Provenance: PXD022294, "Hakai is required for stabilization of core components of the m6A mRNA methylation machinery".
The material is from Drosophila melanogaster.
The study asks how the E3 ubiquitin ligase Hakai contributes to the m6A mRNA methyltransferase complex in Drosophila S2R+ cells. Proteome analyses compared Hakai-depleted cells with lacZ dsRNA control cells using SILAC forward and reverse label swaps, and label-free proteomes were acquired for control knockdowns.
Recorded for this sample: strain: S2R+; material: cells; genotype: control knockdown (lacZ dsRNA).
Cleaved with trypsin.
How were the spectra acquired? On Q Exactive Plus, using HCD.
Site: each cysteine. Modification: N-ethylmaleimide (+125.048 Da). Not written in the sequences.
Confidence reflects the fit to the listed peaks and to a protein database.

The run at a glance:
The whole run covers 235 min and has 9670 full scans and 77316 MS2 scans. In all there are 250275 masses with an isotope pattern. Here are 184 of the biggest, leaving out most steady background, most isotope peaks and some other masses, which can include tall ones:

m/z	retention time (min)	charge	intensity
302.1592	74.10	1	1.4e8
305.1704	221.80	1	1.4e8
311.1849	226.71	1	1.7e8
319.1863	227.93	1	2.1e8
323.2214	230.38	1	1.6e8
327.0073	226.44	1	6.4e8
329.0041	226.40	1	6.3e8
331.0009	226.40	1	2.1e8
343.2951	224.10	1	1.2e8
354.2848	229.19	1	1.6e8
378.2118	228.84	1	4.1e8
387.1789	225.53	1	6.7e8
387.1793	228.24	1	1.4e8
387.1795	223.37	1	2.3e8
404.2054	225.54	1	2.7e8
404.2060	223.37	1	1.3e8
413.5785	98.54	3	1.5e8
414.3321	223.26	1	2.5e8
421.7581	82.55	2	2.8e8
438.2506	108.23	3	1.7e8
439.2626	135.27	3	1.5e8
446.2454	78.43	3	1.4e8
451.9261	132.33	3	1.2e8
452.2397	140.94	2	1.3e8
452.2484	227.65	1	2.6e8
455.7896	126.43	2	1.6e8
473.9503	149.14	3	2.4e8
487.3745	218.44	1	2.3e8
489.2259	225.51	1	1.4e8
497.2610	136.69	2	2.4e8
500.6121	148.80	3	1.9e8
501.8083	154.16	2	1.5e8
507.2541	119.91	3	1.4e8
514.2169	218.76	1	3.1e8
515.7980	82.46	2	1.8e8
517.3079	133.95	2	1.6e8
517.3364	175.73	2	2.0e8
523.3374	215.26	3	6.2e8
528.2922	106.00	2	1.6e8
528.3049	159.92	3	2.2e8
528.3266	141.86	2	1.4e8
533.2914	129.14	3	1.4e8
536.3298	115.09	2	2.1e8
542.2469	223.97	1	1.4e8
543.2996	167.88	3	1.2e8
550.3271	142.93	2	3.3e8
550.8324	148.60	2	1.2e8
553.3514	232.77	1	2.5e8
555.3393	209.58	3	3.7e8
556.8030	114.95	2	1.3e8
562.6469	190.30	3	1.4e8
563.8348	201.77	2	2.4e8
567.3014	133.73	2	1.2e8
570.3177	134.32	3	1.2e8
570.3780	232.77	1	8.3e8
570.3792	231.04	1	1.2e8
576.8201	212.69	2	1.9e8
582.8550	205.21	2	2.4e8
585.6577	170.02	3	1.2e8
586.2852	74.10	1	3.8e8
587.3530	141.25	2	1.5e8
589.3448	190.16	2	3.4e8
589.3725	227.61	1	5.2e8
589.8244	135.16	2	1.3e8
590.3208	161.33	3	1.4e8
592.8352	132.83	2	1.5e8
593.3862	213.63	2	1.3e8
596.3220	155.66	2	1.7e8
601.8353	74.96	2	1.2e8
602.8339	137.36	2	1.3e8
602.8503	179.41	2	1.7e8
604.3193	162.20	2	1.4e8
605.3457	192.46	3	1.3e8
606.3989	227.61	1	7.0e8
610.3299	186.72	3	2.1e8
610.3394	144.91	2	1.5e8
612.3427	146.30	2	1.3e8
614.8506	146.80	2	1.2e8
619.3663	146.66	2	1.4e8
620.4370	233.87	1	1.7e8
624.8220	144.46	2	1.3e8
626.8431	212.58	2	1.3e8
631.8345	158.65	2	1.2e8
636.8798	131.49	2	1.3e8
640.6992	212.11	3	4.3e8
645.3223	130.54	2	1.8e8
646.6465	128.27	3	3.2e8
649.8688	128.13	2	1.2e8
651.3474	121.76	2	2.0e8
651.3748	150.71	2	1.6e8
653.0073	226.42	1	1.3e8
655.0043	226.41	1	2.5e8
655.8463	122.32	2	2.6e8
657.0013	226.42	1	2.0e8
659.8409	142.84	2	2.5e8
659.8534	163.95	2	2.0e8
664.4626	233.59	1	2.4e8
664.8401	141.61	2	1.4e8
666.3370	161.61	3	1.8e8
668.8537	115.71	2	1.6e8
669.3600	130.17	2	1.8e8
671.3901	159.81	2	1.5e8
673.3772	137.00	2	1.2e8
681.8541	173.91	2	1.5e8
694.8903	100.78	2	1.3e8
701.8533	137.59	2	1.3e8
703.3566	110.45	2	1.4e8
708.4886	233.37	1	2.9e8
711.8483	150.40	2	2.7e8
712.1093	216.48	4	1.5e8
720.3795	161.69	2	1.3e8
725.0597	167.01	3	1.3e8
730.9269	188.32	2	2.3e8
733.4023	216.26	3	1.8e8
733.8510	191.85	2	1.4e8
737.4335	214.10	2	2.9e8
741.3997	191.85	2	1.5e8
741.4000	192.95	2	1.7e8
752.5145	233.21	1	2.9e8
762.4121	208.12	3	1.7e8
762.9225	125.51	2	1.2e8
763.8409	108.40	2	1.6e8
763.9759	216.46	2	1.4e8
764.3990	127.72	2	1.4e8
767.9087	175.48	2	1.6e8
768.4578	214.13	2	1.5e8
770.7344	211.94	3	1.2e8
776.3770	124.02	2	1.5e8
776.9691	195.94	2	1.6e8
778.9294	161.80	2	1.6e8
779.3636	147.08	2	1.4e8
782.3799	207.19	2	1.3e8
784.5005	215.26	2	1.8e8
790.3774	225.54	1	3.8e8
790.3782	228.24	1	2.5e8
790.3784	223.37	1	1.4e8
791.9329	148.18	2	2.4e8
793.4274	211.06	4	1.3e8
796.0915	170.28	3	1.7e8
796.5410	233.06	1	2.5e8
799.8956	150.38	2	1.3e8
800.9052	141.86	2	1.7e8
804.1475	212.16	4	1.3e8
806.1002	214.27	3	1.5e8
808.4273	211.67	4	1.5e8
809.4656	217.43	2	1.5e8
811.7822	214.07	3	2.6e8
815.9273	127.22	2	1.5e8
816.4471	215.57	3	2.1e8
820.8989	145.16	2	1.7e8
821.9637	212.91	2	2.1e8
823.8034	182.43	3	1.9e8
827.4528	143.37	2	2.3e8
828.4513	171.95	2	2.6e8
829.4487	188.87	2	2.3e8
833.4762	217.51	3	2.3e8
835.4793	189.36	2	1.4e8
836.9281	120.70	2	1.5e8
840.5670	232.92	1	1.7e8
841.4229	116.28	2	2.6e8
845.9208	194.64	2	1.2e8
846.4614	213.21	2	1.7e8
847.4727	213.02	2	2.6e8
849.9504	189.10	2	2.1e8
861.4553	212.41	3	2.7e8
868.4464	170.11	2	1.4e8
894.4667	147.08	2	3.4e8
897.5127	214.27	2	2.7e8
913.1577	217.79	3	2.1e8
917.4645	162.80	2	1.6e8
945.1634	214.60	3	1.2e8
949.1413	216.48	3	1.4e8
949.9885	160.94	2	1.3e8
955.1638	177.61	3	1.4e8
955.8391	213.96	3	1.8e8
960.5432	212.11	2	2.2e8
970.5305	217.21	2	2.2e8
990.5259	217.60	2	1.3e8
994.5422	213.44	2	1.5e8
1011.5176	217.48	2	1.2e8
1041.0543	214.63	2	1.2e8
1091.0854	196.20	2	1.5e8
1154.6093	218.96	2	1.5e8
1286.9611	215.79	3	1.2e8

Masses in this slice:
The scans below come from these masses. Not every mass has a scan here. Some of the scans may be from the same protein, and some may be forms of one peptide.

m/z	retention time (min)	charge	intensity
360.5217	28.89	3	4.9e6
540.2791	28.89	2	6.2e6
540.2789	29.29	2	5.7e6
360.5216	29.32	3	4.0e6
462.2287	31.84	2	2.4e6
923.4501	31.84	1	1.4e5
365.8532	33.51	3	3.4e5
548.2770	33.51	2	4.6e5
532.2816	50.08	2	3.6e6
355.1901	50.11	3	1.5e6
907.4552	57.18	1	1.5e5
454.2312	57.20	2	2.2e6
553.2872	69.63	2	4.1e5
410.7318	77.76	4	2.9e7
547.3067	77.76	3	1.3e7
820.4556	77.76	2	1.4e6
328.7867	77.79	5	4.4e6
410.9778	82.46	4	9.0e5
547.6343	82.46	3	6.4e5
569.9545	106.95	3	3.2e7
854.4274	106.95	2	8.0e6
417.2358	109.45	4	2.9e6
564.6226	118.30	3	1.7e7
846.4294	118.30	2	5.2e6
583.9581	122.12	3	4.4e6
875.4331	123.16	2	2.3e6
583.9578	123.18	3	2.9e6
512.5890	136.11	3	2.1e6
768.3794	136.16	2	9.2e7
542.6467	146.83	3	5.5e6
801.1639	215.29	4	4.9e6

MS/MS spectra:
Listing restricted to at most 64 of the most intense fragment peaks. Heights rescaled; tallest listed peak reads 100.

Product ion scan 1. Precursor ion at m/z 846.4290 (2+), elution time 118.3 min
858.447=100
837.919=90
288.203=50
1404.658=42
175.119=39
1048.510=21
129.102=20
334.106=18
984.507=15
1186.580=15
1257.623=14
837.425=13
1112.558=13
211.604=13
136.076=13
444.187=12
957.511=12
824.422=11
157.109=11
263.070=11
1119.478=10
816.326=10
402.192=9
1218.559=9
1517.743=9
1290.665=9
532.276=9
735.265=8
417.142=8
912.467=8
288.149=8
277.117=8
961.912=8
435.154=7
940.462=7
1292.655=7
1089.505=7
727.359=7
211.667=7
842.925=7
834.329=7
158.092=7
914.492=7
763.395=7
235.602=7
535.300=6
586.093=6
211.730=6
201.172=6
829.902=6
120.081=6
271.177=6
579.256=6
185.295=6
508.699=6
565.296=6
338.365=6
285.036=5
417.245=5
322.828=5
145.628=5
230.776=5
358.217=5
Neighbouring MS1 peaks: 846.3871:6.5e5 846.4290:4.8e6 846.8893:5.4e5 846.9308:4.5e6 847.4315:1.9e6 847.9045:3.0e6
Peak assignments: 136.076 Imm-Y, 157.109 y1-18, 158.092 y1-17, 175.119 y1, 271.177 y2-17, 288.149 b2, 288.203 y2, 402.192 b3, 417.245 y3, 727.359 b6, 837.425 prec-18^2+, 837.919 prec-17^2+, 912.467 a8, 940.462 b8, 1112.558 b10, 1290.665 y11, 1404.658 b12, 1517.743 b13
Possible identities: {"RMNPEVNVTAYELR": "99%"}
Protein: E1 ubiquitin-activating enzyme (Uba1, Q8T0L3)
Looks chimeric with: M(ox)DATANDVPPEFNVR (2+, m/z 846.39): 263.070 b2, 334.106 b3, 435.154 b4, 535.300 y4, 735.265 b7, 834.329 b8, 858.447 y7, 957.511 y8, 1186.580 y10, 1257.623 y11

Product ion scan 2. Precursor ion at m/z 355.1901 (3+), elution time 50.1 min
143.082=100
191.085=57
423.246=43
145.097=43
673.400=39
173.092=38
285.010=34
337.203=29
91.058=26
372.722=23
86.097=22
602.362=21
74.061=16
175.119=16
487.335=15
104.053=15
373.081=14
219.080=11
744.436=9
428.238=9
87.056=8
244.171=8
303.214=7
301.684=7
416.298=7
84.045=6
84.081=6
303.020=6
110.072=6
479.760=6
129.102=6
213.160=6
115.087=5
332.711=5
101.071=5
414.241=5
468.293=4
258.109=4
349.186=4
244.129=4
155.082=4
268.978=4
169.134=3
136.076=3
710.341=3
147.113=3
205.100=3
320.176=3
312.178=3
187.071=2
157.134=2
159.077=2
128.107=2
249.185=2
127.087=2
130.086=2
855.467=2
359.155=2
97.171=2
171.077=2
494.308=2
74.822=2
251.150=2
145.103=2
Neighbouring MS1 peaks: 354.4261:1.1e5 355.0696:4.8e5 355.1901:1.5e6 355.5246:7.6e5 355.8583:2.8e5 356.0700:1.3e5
Peak assignments: 74.061 Imm-T, 84.081 Imm-K-17, 86.097 Imm-L/I, 104.053 Imm-M, 115.087 internal AA-28, 143.082 internal AA, 145.097 internal TA-28, 155.082 internal TA-18, 159.077 internal AD-28, 173.092 internal TA, 175.119 y1, 187.071 internal AD, 191.085 a2, 219.080 b2, 244.129 internal TAA, 244.171 y4^2+, 258.109 internal AAD, 301.684 y5^2+, 303.214 y2, 337.203 y6^2+, 349.186 prec-18^3+, 359.155 internal TAAD, 372.722 y7^2+, 414.241 y8-18^2+, 416.298 y3, 423.246 y8^2+, 479.760 y9-18^2+, 487.335 y4, 602.362 y5, 673.400 y6, 744.436 y7
Possible identities: {"SMTAADAIKR": "99%"}
Protein: E1 ubiquitin-activating enzyme (Uba1, Q8T0L3)

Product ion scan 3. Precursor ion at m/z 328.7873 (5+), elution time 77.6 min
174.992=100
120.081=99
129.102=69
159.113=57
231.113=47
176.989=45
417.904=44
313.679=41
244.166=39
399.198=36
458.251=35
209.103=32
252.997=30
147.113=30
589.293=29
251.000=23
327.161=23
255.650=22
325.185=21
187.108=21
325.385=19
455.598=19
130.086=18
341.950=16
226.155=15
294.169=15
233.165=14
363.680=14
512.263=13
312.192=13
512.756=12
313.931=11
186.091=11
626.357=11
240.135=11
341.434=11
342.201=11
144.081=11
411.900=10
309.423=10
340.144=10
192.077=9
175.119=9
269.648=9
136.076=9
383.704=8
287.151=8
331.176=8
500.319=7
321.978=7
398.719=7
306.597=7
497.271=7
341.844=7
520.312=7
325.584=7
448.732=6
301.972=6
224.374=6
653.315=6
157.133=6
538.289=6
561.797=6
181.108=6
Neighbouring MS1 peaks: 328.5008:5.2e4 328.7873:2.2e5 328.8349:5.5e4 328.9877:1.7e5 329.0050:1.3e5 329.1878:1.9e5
Peak assignments: 120.081 Imm-F, 129.102 y1-18, 130.086 y1-17, 147.113 y1, 226.155 y2-18, 244.166 y2, 325.185 prec-18^5+, 325.385 prec-17^5+, 325.584 prec-17^5+ M+1, 417.904 y10^3+, 455.598 y11^3+, 500.319 y4, 512.263 b8-18^2+, 512.756 b8-17^2+, 538.289 internal FRPH, 561.797 b9-18^2+, 626.357 y10^2+
Possible identities: {"QFLFRPHDVQKPK": "90%"}
Protein: E1 ubiquitin-activating enzyme (Uba1, Q8T0L3)

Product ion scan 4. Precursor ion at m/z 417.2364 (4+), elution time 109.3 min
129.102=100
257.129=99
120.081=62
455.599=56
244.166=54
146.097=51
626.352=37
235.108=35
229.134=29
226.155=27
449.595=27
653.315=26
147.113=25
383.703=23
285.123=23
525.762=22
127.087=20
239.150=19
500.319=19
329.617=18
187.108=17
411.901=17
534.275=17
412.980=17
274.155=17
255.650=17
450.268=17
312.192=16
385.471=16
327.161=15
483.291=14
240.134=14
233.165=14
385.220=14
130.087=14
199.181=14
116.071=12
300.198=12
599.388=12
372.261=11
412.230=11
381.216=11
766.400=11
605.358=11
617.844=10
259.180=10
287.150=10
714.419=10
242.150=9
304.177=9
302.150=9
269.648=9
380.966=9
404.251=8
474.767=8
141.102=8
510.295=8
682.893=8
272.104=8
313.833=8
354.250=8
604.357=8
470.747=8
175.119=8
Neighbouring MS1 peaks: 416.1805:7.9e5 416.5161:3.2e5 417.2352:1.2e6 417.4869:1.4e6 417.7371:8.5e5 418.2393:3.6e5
Against scan 3, the neutral mass is about 26.02 Da heavier. Recurring here: scan 3's y1, y2, y4, y10^2+ and y11^3+.
Peak assignments: 120.081 Imm-F, 127.087 a1, 129.102 y1-18, 130.087 y1-17, 147.113 y1, 226.155 y2-18, 242.150 y4-17^2+, 244.166 y2, 274.155 a2, 285.123 b2-17, 300.198 y5^2+, 302.150 b2, 354.250 y3-18, 372.261 y3, 412.980 prec-17^4+, 455.599 y11^3+, 474.767 y8^2+, 483.291 y4-17, 500.319 y4, 525.762 b8-17^2+, 534.275 b8^2+, 599.388 y5, 617.844 y10-17^2+, 626.352 y10^2+, 682.893 y11^2+, 714.419 y6
Possible identities: {"(+26)-QFLFRPHDVQKPK": "85%"}
Protein: E1 ubiquitin-activating enzyme (Uba1, Q8T0L3)

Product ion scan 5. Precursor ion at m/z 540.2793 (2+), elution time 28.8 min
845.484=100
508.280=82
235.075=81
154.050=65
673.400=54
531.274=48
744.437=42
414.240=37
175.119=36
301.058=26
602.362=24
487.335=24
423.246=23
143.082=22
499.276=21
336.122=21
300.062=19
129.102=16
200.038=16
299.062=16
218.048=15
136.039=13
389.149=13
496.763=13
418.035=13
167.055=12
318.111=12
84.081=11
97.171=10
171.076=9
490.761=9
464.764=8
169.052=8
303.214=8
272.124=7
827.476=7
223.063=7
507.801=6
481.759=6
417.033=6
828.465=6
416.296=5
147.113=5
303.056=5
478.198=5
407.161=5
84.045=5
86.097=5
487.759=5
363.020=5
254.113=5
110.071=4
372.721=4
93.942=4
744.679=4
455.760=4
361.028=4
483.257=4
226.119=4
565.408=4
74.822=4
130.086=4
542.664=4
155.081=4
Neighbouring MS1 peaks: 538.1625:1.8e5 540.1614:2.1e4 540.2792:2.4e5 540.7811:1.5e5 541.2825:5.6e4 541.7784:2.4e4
Relative to scan 2, this peptide measures about 16.00 Da heavier. Shared peaks include scan 2's y2, y3, y4, y5, y6, y7, y7^2+ and y8^2+. Moved by the same mass: that scan's b2 to 235.075.
Peak assignments: 84.081 Imm-K-17, 86.097 Imm-L/I, 143.082 internal AA, 171.076 b2-64, 175.119 y1, 235.075 b2, 272.124 b3-64, 303.214 y2, 318.111 b3-18, 336.122 b3, 372.721 y7^2+, 389.149 b4-18, 407.161 b4, 414.240 y8-18^2+, 416.296 y3, 423.246 y8^2+, 464.764 y9-64^2+, 478.198 b5, 487.335 y4, 487.759 y9-18^2+, 496.763 y9^2+, 508.280 prec-64^2+, 531.274 prec-18^2+, 602.362 y5, 673.400 y6, 744.437 y7, 827.476 y8-18, 828.465 y8-17, 845.484 y8
Possible identities: {"SM(ox)TAADAIKR": "99%"}
Protein: E1 ubiquitin-activating enzyme (Uba1, Q8T0L3)

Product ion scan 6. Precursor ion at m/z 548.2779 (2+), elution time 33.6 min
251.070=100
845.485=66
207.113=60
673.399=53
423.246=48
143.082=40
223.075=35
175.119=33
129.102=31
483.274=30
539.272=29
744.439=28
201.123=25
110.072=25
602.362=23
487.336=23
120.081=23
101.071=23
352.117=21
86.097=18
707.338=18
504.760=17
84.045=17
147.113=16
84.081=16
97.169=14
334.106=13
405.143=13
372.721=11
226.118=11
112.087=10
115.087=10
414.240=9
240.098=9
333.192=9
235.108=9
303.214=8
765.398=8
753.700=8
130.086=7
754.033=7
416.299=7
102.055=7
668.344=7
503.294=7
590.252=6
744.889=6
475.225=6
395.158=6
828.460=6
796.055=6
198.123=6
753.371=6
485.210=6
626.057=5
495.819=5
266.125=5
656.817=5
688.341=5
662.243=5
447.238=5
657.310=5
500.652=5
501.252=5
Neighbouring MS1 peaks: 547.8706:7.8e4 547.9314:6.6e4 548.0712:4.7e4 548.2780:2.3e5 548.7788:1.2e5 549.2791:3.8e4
Compared with scan 2, the neutral mass is about 31.99 Da heavier. Recurring here: that scan's y2, y3, y4, y5, y6, y7, y7^2+ and y8^2+. Moved by the same mass: scan 2's b2 to 251.070.
Peak assignments: 84.081 Imm-K-17, 86.097 Imm-L/I, 112.087 Imm-R-17, 115.087 internal AA-28, 143.082 internal AA, 175.119 y1, 223.075 a2, 251.070 b2, 303.214 y2, 334.106 b3-18, 352.117 b3, 372.721 y7^2+, 405.143 b4-18, 414.240 y8-18^2+, 416.299 y3, 423.246 y8^2+, 487.336 y4, 504.760 y9^2+, 539.272 prec-18^2+, 602.362 y5, 662.243 b7-18, 673.399 y6, 744.439 y7, 828.460 y8-17, 845.485 y8
Possible identities: {"SM(diox)TAADAIKR": "90%"}
Protein: E1 ubiquitin-activating enzyme (Uba1, Q8T0L3)

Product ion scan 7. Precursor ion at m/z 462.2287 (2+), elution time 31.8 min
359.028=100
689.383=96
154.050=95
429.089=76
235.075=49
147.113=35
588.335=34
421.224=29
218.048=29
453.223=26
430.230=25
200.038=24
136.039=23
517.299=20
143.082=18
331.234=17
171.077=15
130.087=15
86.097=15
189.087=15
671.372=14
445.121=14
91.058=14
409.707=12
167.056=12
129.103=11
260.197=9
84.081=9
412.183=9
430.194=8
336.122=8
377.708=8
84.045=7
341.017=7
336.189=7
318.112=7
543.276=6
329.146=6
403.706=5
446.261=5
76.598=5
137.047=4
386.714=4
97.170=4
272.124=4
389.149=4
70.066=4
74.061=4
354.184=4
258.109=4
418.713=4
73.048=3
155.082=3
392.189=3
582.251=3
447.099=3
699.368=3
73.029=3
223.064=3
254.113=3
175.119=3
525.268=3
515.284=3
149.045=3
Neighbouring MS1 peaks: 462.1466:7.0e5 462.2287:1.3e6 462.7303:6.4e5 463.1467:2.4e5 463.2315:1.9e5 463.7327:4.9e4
Compared with scan 5, this peptide measures about 156.10 Da lighter. Shared peaks include scan 5's b2 and b3. Moved by the same mass: scan 5's y2 to 147.113 (y1 here), y3 to 260.197 (y2 here), y4 to 331.234 (y3 here), y5 to 446.261 (y4 here), y6 to 517.299 (y5 here).
Peak assignments: 74.061 Imm-T, 84.081 Imm-K-17, 86.097 Imm-L/I, 129.103 y1-18, 130.087 y1-17, 147.113 y1, 171.077 b2-64, 235.075 b2, 258.109 internal AAD, 260.197 y2, 272.124 b3-64, 318.112 b3-18, 329.146 internal AADA, 331.234 y3, 336.122 b3, 336.189 y7-18^2+, 386.714 y8-64^2+, 389.149 b4-18, 409.707 y8-18^2+, 418.713 y8^2+, 430.230 prec-64^2+, 446.261 y4, 453.223 prec-18^2+, 517.299 y5, 588.335 y6, 671.372 y7-18, 689.383 y7
Possible identities: {"SM(ox)TAADAIK": "99%"}
Protein: E1 ubiquitin-activating enzyme (Uba1, Q8T0L3)

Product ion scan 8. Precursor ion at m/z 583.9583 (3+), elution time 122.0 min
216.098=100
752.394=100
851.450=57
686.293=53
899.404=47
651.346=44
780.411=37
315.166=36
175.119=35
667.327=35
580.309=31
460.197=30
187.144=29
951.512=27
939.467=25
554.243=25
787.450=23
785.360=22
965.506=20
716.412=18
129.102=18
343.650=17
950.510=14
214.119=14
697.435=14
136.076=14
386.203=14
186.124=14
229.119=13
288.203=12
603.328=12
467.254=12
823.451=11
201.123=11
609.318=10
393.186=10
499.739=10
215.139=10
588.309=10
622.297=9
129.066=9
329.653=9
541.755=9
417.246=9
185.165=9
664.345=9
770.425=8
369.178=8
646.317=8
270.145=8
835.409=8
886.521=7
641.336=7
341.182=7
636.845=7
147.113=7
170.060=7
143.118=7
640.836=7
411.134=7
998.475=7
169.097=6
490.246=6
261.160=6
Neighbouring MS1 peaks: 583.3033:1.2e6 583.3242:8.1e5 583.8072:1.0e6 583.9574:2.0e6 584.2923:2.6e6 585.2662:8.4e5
Against scan 1, the neutral mass is about 58.01 Da heavier. Shared peaks include scan 1's y1, y2 and y3. Shifted by that mass: that scan's b3 to 460.197, b6 to 785.360, b8 to 998.475.
Peak assignments: 136.076 Imm-Y, 175.119 y1, 186.124 internal VN-28, 201.123 internal VT, 214.119 internal VN, 229.119 internal EV, 288.203 y2, 315.166 internal NVT, 343.650 b5^2+, 386.203 internal NVTA, 393.186 b6^2+, 417.246 y3, 460.197 b3, 499.739 b8^2+, 541.755 b9-17^2+, 580.309 y4, 588.309 y10-18^2+, 622.297 b5-64, 651.346 y5, 686.293 b5, 752.394 y6, 785.360 b6, 835.409 b7-64, 899.404 b7, 965.506 y8, 998.475 b8
Possible identities: {"(ac)-RM(ox)NPEVNVTAYELR": "80%"}
Protein: E1 ubiquitin-activating enzyme (Uba1, Q8T0L3), if the peptide is right

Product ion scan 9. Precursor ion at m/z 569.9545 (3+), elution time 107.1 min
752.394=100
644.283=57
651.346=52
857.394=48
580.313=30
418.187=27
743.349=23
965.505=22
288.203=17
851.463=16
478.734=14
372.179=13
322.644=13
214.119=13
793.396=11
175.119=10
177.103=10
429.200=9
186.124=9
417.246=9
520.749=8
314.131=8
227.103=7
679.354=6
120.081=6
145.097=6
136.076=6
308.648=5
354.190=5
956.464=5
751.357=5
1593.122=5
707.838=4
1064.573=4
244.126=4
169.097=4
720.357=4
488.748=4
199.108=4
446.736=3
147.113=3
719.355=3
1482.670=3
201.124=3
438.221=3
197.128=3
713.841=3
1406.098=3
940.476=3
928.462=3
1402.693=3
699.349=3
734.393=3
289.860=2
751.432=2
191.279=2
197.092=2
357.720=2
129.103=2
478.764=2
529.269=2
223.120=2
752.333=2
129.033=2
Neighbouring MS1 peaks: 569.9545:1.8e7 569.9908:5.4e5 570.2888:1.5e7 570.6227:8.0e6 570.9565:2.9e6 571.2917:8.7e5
Relative to scan 1, the neutral mass is about 16.00 Da heavier. Shared peaks include scan 1's y1, y2 and y3. Shifted by that mass: scan 1's b3 to 418.187, b6 to 743.349, b8 to 956.464.
Peak assignments: 136.076 Imm-Y, 175.119 y1, 186.124 internal VN-28, 199.108 internal PE-28, 201.124 internal VT, 214.119 internal VN, 227.103 internal PE, 288.203 y2, 314.131 b5-17^2+, 322.644 b5^2+, 354.190 b3-64, 372.179 b6^2+, 417.246 y3, 418.187 b3, 429.200 b7^2+, 478.734 b8^2+, 520.749 b9-17^2+, 580.313 y4, 644.283 b5, 651.346 y5, 679.354 b6-64, 743.349 b6, 752.394 y6, 793.396 b7-64, 851.463 y7, 857.394 b7, 928.462 a8, 956.464 b8, 965.505 y8, 1064.573 y9
Possible identities: {"RM(ox)NPEVNVTAYELR": "99%"}
Protein: E1 ubiquitin-activating enzyme (Uba1, Q8T0L3)

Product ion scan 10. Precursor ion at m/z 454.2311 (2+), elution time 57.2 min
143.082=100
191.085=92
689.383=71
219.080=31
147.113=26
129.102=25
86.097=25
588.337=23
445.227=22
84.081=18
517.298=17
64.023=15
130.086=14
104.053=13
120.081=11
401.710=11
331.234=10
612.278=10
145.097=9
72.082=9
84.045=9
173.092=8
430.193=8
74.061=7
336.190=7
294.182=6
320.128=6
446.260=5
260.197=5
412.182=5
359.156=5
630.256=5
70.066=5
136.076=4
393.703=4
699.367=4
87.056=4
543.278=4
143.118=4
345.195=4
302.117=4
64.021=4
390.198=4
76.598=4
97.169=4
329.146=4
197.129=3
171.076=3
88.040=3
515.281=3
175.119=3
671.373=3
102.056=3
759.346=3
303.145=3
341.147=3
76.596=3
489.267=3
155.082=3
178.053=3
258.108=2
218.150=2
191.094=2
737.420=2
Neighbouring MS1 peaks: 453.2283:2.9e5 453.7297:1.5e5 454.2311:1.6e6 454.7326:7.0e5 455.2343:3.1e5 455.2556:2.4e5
Relative to scan 7, this peptide measures about 16.00 Da lighter. Recurring here: that scan's y1, y2, y3, y4, y5, y6 and y7. Moved by the same mass: scan 7's b2 to 219.080, b3 to 320.128.
Peak assignments: 74.061 Imm-T, 84.081 Imm-K-17, 86.097 Imm-L/I, 88.040 Imm-D, 104.053 Imm-M, 129.102 y1-18, 130.086 y1-17, 143.082 internal AA, 145.097 internal TA-28, 147.113 y1, 155.082 internal TA-18, 173.092 internal TA, 191.085 a2, 219.080 b2, 258.108 internal AAD, 260.197 y2, 302.117 b3-18, 320.128 b3, 329.146 internal AADA, 331.234 y3, 336.190 y7-18^2+, 345.195 y7^2+, 359.156 internal TAAD, 401.710 y8-18^2+, 445.227 prec-18^2+, 446.260 y4, 517.298 y5, 588.337 y6, 630.256 b7-18, 671.373 y7-18, 689.383 y7
Possible identities: {"SMTAADAIK": "99%"}
Protein: E1 ubiquitin-activating enzyme (Uba1, Q8T0L3)

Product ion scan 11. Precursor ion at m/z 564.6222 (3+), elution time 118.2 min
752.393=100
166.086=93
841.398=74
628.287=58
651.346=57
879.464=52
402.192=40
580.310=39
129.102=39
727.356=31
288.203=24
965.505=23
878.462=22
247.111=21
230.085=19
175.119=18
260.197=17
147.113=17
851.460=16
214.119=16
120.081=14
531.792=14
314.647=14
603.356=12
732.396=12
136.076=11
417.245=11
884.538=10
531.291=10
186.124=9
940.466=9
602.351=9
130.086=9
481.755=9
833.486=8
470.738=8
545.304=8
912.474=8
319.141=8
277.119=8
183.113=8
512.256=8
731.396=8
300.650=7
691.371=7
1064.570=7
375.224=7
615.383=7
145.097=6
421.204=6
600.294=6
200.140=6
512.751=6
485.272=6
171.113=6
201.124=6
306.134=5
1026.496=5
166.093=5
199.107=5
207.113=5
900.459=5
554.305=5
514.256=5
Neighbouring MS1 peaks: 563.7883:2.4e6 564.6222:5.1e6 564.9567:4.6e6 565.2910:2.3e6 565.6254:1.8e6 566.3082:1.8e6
Same neutral mass as scan 1, in a different charge state and at about the same time. The peaks in common include scan 1's b3, b6, b8, y1, y2 and y3.
Peak assignments: 136.076 Imm-Y, 175.119 y1, 183.113 internal VT-18, 186.124 internal VN-28, 201.124 internal VT, 214.119 internal VN, 288.203 y2, 306.134 b5-17^2+, 314.647 b5^2+, 402.192 b3, 417.245 y3, 421.204 b7^2+, 470.738 b8^2+, 512.256 b9-18^2+, 512.751 b9-17^2+, 580.310 y4, 600.294 a5, 628.287 b5, 651.346 y5, 727.356 b6, 752.393 y6, 841.398 b7, 851.460 y7, 912.474 a8, 940.466 b8, 965.505 y8, 1064.570 y9
Possible identities: {"RMNPEVNVTAYELR": "99%"}
Protein: E1 ubiquitin-activating enzyme (Uba1, Q8T0L3)

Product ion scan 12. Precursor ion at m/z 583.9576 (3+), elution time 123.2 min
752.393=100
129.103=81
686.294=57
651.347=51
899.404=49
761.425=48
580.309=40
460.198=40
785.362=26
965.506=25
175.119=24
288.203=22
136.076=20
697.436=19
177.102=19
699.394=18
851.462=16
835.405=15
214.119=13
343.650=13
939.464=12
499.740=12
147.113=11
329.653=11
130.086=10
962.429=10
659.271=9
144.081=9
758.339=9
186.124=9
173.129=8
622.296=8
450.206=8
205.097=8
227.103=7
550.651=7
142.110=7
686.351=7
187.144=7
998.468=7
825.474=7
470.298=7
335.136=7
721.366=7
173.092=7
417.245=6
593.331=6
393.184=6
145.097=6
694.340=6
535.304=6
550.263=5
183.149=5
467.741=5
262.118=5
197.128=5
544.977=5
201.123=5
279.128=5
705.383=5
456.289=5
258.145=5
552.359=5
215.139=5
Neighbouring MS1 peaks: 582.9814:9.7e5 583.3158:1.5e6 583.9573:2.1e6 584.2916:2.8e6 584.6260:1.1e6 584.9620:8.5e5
Against scan 9, the neutral mass is about 42.01 Da heavier. The peaks in common include that scan's y1, y2, y3, y4, y5, y6, y7 and y8. Shifted by that mass, divided by the ion's charge: that scan's b3 to 460.198, b5 to 686.294, b5^2+ to 343.650, b6 to 785.362, b6^2+ to 393.184.
Peak assignments: 136.076 Imm-Y, 145.097 internal TA-28, 173.092 internal TA, 173.129 internal VT-28, 175.119 y1, 186.124 internal VN-28, 201.123 internal VT, 214.119 internal VN, 227.103 internal PE, 279.128 b4^2+, 288.203 y2, 335.136 b5-17^2+, 343.650 b5^2+, 393.184 b6^2+, 417.245 y3, 450.206 b7^2+, 460.198 b3, 499.740 b8^2+, 550.263 b9^2+, 580.309 y4, 622.296 b5-64, 651.347 y5, 686.294 b5, 694.340 y12-17^2+, 721.366 b6-64, 752.393 y6, 785.362 b6, 835.405 b7-64, 851.462 y7, 899.404 b7, 965.506 y8, 998.468 b8
Possible identities: {"(ac)-RM(ox)NPEVNVTAYELR": "80%"}
Protein: E1 ubiquitin-activating enzyme (Uba1, Q8T0L3), if the peptide is right

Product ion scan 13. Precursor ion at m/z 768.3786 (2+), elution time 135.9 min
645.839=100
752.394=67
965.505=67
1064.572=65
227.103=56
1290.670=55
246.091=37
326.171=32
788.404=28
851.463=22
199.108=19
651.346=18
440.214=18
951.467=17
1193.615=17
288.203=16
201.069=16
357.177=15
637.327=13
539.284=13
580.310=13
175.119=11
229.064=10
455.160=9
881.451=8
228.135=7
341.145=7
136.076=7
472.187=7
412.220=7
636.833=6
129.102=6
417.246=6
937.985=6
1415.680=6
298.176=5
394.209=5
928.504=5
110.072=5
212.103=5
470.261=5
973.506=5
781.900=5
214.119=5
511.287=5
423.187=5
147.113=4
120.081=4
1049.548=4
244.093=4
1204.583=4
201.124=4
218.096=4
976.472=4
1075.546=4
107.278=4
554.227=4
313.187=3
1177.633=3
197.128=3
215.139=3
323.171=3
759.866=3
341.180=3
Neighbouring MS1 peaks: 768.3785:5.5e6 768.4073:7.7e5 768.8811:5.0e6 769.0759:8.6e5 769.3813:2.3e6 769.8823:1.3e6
Relative to scan 1, the neutral mass is about 156.10 Da lighter. The peaks in common include that scan's y1, y2, y3 and y11. Moved by the same mass: that scan's b3 to 246.091 (b2 here).
Peak assignments: 136.076 Imm-Y, 175.119 y1, 199.108 internal PE-28, 201.124 internal VT, 212.103 internal NP, 214.119 internal VN, 218.096 a2, 227.103 internal PE, 229.064 b2-17, 246.091 b2, 288.203 y2, 313.187 internal VNV, 326.171 internal PEV, 341.145 internal NPE, 417.246 y3, 440.214 internal NPEV, 455.160 b4-17, 472.187 b4, 539.284 internal PEVNV, 554.227 b5-17, 580.310 y4, 636.833 y11-18^2+, 637.327 y11-17^2+, 645.839 y11^2+, 651.346 y5, 752.394 y6, 759.866 prec-17^2+, 851.463 y7, 965.505 y8, 1064.572 y9, 1193.615 y10, 1290.670 y11
Possible identities: {"MNPEVNVTAYELR": "99%"}
Protein: E1 ubiquitin-activating enzyme (Uba1, Q8T0L3)

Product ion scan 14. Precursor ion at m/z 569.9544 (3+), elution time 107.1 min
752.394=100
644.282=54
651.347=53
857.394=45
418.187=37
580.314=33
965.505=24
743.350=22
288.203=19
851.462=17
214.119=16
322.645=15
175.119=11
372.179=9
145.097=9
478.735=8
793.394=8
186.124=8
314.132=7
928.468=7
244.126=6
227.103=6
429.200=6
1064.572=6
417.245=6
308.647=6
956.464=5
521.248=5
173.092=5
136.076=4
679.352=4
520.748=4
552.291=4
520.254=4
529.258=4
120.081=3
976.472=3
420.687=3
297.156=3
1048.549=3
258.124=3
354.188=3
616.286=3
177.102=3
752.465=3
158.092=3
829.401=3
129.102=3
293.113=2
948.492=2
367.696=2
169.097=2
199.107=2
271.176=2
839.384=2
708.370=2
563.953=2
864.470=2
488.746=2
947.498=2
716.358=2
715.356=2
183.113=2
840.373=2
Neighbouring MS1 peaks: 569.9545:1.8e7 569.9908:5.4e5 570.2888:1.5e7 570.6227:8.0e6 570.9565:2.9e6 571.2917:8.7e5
Same precursor as scan 9 and at about the same time. The peaks in common include that scan's y2, y3, y4, y5, y6, y7, y8 and y9.
Peak assignments: 136.076 Imm-Y, 145.097 internal TA-28, 158.092 y1-17, 173.092 internal TA, 175.119 y1, 186.124 internal VN-28, 199.107 internal PE-28, 214.119 internal VN, 227.103 internal PE, 258.124 b4^2+, 271.176 y2-17, 288.203 y2, 293.113 internal YE, 314.132 b5-17^2+, 322.645 b5^2+, 354.188 b3-64, 367.696 y6-18^2+, 372.179 b6^2+, 417.245 y3, 418.187 b3, 420.687 b7-17^2+, 429.200 b7^2+, 478.735 b8^2+, 520.254 b9-18^2+, 520.748 b9-17^2+, 521.248 b9-17^2+ M+1, 529.258 b9^2+, 563.953 prec-18^3+, 580.314 y4, 616.286 a5, 644.282 b5, 651.347 y5, 679.352 b6-64, 715.356 a6, 743.350 b6, 752.394 y6, 793.394 b7-64, 829.401 a7, 839.384 b7-18, 840.373 b7-17, 851.462 y7, 857.394 b7, 928.468 a8, 947.498 y8-18, 956.464 b8, 965.505 y8, 1064.572 y9
Possible identities: {"RM(ox)NPEVNVTAYELR": "99%"}
Protein: E1 ubiquitin-activating enzyme (Uba1, Q8T0L3)

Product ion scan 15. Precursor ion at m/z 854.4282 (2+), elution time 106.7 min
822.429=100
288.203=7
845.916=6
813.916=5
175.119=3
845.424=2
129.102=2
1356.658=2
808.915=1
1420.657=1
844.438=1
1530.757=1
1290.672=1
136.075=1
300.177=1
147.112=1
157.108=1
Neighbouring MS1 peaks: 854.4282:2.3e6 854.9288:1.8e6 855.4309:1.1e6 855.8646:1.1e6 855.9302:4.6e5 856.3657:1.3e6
Against scan 1, this peptide measures about 16.00 Da heavier. Shared peaks include scan 1's y1, y2 and y11. Moved by the same mass: that scan's b12 to 1420.657.
Peak assignments: 136.075 Imm-Y, 157.108 y1-18, 175.119 y1, 288.203 y2, 822.429 prec-64^2+, 845.424 prec-18^2+, 845.916 prec-17^2+, 1290.672 y11, 1356.658 b12-64, 1420.657 b12
Possible identities: {"RM(ox)NPEVNVTAYELR": "60%"}
Protein: E1 ubiquitin-activating enzyme (Uba1, Q8T0L3), if the peptide is right

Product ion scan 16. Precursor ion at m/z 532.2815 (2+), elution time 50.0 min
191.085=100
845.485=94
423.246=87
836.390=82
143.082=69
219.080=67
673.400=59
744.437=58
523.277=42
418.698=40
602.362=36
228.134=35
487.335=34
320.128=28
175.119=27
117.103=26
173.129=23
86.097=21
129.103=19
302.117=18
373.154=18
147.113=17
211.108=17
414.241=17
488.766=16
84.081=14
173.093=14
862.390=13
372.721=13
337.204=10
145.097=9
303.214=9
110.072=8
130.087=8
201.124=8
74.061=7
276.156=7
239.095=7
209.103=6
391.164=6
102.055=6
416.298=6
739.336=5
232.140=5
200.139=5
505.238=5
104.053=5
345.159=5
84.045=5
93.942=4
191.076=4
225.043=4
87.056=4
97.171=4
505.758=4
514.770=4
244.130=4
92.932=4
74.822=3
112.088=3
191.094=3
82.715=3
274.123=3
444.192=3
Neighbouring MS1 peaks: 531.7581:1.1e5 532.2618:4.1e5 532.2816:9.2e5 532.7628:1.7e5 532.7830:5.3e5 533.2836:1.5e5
The same neutral mass as scan 2, in a different charge state and at about the same time. Recurring here: that scan's y3, y4, y5, y6, y6^2+, y7, y7^2+ and y8^2+.
Peak assignments: 74.061 Imm-T, 84.081 Imm-K-17, 86.097 Imm-L/I, 104.053 Imm-M, 112.088 Imm-R-17, 143.082 internal AA, 145.097 internal TA-28, 173.093 internal TA, 175.119 y1, 191.085 a2, 219.080 b2, 244.130 internal TAA, 302.117 b3-18, 303.214 y2, 320.128 b3, 337.204 y6^2+, 372.721 y7^2+, 373.154 b4-18, 391.164 b4, 414.241 y8-18^2+, 416.298 y3, 423.246 y8^2+, 444.192 b5-18, 487.335 y4, 488.766 y9^2+, 523.277 prec-18^2+, 602.362 y5, 673.400 y6, 744.437 y7, 845.485 y8
Possible identities: {"SMTAADAIKR": "99%"}
Protein: E1 ubiquitin-activating enzyme (Uba1, Q8T0L3)

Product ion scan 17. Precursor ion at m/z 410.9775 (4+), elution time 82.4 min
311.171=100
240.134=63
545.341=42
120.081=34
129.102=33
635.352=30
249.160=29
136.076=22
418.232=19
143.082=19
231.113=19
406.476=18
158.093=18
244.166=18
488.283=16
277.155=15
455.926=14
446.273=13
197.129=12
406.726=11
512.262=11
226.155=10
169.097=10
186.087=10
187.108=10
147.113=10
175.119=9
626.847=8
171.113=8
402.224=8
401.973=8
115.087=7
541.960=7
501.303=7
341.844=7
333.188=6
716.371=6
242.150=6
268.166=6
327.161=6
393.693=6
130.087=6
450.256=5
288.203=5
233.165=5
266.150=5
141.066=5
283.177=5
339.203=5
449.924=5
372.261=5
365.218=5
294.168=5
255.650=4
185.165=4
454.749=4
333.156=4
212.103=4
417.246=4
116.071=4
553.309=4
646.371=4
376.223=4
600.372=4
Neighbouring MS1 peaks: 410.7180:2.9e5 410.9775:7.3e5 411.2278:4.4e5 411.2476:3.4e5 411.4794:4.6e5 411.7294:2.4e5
Relative to scan 3, this peptide measures about 0.98 Da heavier. The peaks in common include that scan's y1 and y2. Shifted by that mass, divided by the ion's charge: that scan's y4 to 501.303, y10^2+ to 626.847, y10^3+ to 418.232, y11^3+ to 455.926.
Peak assignments: 120.081 Imm-F, 129.102 y1-18, 130.087 y1-17, 147.113 y1, 226.155 y2-18, 244.166 y2, 372.261 y3, 406.476 prec-18^4+, 406.726 prec-17^4+, 418.232 y10^3+, 454.749 b7-18^2+, 455.926 y11^3+, 501.303 y4, 512.262 b8-18^2+, 553.309 y9^2+, 600.372 y5, 626.847 y10^2+
Possible identities: {"QFLFRPHDVQ(deam)KPK": "99%"}
Protein: E1 ubiquitin-activating enzyme (Uba1, Q8T0L3)

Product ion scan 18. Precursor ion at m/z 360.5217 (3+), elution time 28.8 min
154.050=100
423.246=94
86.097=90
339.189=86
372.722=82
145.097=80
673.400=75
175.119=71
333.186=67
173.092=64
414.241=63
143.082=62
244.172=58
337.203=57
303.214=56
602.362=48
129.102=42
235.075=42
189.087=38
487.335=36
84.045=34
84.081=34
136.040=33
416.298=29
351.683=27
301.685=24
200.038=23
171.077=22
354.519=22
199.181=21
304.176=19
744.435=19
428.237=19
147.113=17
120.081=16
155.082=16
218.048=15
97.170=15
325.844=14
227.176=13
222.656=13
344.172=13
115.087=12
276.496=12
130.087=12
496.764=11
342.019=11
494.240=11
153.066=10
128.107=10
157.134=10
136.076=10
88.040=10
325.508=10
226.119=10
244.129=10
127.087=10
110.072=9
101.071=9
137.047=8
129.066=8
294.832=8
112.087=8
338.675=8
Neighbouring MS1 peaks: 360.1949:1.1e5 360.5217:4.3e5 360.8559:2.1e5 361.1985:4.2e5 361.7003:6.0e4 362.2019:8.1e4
The same neutral mass as scan 5, in a different charge state and at about the same time. The peaks in common include scan 5's y3, y4, y5, y6, y7, y7^2+, y8^2+ and y9^2+.
Peak assignments: 84.081 Imm-K-17, 86.097 Imm-L/I, 88.040 Imm-D, 112.087 Imm-R-17, 115.087 internal AA-28, 143.082 internal AA, 145.097 internal TA-28, 155.082 internal TA-18, 171.077 b2-64, 173.092 internal TA, 175.119 y1, 226.119 internal TAA-18, 235.075 b2, 244.129 internal TAA, 244.172 y4^2+, 301.685 y5^2+, 303.214 y2, 337.203 y6^2+, 339.189 prec-64^3+, 354.519 prec-18^3+, 372.722 y7^2+, 414.241 y8-18^2+, 416.298 y3, 423.246 y8^2+, 487.335 y4, 496.764 y9^2+, 602.362 y5, 673.400 y6, 744.435 y7
Possible identities: {"SM(ox)TAADAIKR": "99%"}
Protein: E1 ubiquitin-activating enzyme (Uba1, Q8T0L3)

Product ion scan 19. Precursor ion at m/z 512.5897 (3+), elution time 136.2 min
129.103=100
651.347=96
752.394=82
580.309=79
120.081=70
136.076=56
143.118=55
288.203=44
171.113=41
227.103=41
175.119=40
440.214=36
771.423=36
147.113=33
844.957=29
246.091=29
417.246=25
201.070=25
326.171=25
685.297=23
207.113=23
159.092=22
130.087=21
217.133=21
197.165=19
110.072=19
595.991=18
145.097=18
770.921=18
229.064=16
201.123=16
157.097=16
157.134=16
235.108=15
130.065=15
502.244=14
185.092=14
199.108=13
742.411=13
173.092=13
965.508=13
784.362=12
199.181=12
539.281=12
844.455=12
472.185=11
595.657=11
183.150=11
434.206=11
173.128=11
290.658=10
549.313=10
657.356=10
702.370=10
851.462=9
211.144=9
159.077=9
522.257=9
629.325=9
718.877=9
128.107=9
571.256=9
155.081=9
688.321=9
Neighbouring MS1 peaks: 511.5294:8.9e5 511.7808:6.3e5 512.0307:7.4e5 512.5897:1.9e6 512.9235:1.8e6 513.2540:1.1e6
The same neutral mass as scan 13, at another charge and at about the same time. The peaks in common include scan 13's y1, y2, y3, y4, y5, y6, y7 and y8.
Peak assignments: 136.076 Imm-Y, 175.119 y1, 229.064 b2-17, 246.091 b2, 288.203 y2, 290.658 y4^2+, 326.171 internal PEV, 417.246 y3, 440.214 internal NPEV, 472.185 b4, 539.281 internal PEVNV, 571.256 b5, 580.309 y4, 651.347 y5, 685.297 b6, 752.394 y6, 784.362 b7, 851.462 y7, 965.508 y8
Possible identities: {"MNPEVNVTAYELR": "99%"}
Protein: E1 ubiquitin-activating enzyme (Uba1, Q8T0L3)

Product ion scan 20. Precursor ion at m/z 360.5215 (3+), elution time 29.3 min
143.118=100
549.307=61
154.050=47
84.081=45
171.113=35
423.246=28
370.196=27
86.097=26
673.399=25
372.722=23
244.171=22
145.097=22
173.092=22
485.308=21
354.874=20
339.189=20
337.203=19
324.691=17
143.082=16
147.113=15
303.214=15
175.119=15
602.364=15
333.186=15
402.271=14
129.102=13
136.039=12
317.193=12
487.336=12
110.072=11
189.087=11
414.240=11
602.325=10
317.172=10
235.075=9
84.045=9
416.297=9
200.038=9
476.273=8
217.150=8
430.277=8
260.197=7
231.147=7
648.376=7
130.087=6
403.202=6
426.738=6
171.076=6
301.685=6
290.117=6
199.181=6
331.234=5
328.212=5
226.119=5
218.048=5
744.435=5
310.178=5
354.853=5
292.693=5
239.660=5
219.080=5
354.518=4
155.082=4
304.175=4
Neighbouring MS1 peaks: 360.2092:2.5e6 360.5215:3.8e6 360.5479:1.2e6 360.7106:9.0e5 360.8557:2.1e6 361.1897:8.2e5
The same precursor as scan 18 and at about the same time. The peaks in common include that scan's y4^2+, y5, y5^2+, y6, y6^2+, y7, y7^2+ and y8^2+.
Peak assignments: 84.081 Imm-K-17, 86.097 Imm-L/I, 171.076 b2-64, 175.119 y1, 235.075 b2, 244.171 y4^2+, 301.685 y5^2+, 303.214 y2, 337.203 y6^2+, 339.189 prec-64^3+, 354.518 prec-18^3+, 354.853 prec-18^3+ M+1, 372.722 y7^2+, 414.240 y8-18^2+, 416.297 y3, 423.246 y8^2+, 487.336 y4, 602.364 y5, 673.399 y6, 744.435 y7
Possible identities: {"SM(ox)TAADAIKR": "99%"}
Protein: E1 ubiquitin-activating enzyme (Uba1, Q8T0L3)
Looks chimeric with: AVM(ox)AAIK (2+, m/z 360.21): 147.113 y1, 171.113 b2, 260.197 y2, 331.234 y3, 402.271 y4, 549.307 y5, 648.376 y6

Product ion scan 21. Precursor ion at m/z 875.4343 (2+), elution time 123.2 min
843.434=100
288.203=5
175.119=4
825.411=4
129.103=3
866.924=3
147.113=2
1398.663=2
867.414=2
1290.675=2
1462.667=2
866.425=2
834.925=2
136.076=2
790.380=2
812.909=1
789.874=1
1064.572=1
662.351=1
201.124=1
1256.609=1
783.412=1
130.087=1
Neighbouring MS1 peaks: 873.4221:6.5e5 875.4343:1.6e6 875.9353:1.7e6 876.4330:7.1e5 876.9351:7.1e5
Peak assignments: 136.076 Imm-Y, 175.119 y1, 288.203 y2, 843.434 prec-64^2+, 866.425 prec-18^2+, 866.924 prec-17^2+, 1064.572 y9, 1290.675 y11, 1398.663 b12-64, 1462.667 b12
Possible identities: {"(ac)-RM(ox)NPEVNVTAYELR": "35%"}
Protein: E1 ubiquitin-activating enzyme (Uba1, Q8T0L3), if the peptide is right

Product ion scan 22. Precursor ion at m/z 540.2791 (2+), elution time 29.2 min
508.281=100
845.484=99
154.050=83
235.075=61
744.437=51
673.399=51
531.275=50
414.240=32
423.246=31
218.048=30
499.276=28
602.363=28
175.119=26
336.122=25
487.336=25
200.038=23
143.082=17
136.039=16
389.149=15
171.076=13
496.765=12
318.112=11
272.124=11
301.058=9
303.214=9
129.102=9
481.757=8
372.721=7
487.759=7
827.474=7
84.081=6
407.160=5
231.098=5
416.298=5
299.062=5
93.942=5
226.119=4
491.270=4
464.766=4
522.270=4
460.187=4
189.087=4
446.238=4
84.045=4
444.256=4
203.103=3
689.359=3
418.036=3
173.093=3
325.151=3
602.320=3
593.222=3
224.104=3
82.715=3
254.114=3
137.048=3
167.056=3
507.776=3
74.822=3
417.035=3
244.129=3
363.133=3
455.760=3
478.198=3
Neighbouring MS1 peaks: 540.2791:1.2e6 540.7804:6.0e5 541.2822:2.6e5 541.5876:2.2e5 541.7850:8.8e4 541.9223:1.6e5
Same neutral mass as scan 18, in a different charge state and at about the same time. The peaks in common include that scan's y3, y4, y5, y6, y7, y7^2+, y8^2+ and y9^2+.
Peak assignments: 84.081 Imm-K-17, 143.082 internal AA, 171.076 b2-64, 173.093 internal TA, 175.119 y1, 226.119 internal TAA-18, 235.075 b2, 244.129 internal TAA, 272.124 b3-64, 303.214 y2, 318.112 b3-18, 336.122 b3, 372.721 y7^2+, 389.149 b4-18, 407.160 b4, 414.240 y8-18^2+, 416.298 y3, 423.246 y8^2+, 460.187 b5-18, 464.766 y9-64^2+, 478.198 b5, 487.336 y4, 487.759 y9-18^2+, 496.765 y9^2+, 508.281 prec-64^2+, 531.275 prec-18^2+, 593.222 b6, 602.363 y5, 673.399 y6, 744.437 y7, 827.474 y8-18, 845.484 y8
Possible identities: {"SM(ox)TAADAIKR": "99%"}
Protein: E1 ubiquitin-activating enzyme (Uba1, Q8T0L3)

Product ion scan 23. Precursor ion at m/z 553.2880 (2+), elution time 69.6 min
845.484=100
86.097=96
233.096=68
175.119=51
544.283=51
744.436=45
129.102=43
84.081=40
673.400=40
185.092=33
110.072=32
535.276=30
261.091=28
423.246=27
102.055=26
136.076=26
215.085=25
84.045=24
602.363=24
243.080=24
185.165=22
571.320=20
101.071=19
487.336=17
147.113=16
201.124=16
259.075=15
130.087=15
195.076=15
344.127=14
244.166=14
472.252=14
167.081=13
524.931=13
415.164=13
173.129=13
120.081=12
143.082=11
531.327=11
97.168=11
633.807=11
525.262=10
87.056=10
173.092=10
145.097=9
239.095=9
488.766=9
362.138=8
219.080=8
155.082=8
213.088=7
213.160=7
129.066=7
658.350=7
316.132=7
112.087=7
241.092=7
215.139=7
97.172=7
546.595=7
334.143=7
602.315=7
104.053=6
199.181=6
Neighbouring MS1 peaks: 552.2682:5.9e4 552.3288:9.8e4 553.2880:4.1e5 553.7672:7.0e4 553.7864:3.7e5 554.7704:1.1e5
Relative to scan 5, the neutral mass is about 26.02 Da heavier. Recurring here: that scan's y1, y4, y5, y6, y7, y8 and y8^2+. Shifted by that mass: scan 5's b2 to 261.091, b3 to 362.138.
Peak assignments: 84.081 Imm-K-17, 86.097 Imm-L/I, 104.053 Imm-M, 112.087 Imm-R-17, 143.082 internal AA, 145.097 internal TA-28, 155.082 internal TA-18, 173.092 internal TA, 175.119 y1, 233.096 a2, 243.080 b2-18, 261.091 b2, 334.143 a3, 344.127 b3-18, 362.138 b3, 415.164 b4-18, 423.246 y8^2+, 487.336 y4, 544.283 prec-18^2+, 602.363 y5, 673.400 y6, 744.436 y7, 845.484 y8
Possible identities: {"(+26)-SM(ox)TAADAIKR": "85%"}
Protein: E1 ubiquitin-activating enzyme (Uba1, Q8T0L3)

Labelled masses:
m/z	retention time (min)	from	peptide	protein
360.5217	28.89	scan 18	SM(ox)TAADAIKR	Uba1
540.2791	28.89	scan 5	SM(ox)TAADAIKR	Uba1
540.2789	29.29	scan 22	SM(ox)TAADAIKR	Uba1
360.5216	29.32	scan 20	SM(ox)TAADAIKR	Uba1
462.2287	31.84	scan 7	SM(ox)TAADAIK	Uba1
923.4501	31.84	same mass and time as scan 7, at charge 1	SM(ox)TAADAIK	Uba1
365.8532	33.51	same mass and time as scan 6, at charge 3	SM(diox)TAADAIKR	Uba1
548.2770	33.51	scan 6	SM(diox)TAADAIKR	Uba1
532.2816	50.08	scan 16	SMTAADAIKR	Uba1
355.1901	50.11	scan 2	SMTAADAIKR	Uba1
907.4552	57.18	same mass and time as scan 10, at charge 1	SMTAADAIK	Uba1
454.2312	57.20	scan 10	SMTAADAIK	Uba1
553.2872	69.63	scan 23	(+26)-SM(ox)TAADAIKR	Uba1
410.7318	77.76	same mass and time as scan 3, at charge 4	QFLFRPHDVQKPK	Uba1
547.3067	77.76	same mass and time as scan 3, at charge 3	QFLFRPHDVQKPK	Uba1
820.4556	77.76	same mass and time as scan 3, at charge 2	QFLFRPHDVQKPK	Uba1
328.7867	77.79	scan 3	QFLFRPHDVQKPK	Uba1
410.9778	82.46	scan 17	QFLFRPHDVQ(deam)KPK	Uba1
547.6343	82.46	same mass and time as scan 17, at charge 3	QFLFRPHDVQ(deam)KPK	Uba1
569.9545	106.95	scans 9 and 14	RM(ox)NPEVNVTAYELR	Uba1
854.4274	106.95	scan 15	RM(ox)NPEVNVTAYELR (uncertain)	Uba1, if the peptide is right
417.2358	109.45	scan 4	(+26)-QFLFRPHDVQKPK	Uba1
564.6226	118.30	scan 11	RMNPEVNVTAYELR	Uba1
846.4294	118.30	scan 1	RMNPEVNVTAYELR	Uba1
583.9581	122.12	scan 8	(ac)-RM(ox)NPEVNVTAYELR (uncertain)	Uba1, if the peptide is right
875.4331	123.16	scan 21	(ac)-RM(ox)NPEVNVTAYELR (only a guess)	Uba1, if the peptide is right
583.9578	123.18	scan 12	(ac)-RM(ox)NPEVNVTAYELR (uncertain)	Uba1, if the peptide is right
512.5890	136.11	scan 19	MNPEVNVTAYELR	Uba1
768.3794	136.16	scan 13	MNPEVNVTAYELR	Uba1
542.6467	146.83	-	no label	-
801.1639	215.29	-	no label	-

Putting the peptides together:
- Scans 1, 2, 3, 4, 5, 6, 7, 9, 10, 11, 13, 14, 16, 17, 18, 19, 20, 22 and 23: 5 peptides of E1 ubiquitin-activating enzyme (Uba1, Q8T0L3). These scans cover residues 651-686 of its 1191 residues. Scans 8, 12, 15 and 21 may belong here too.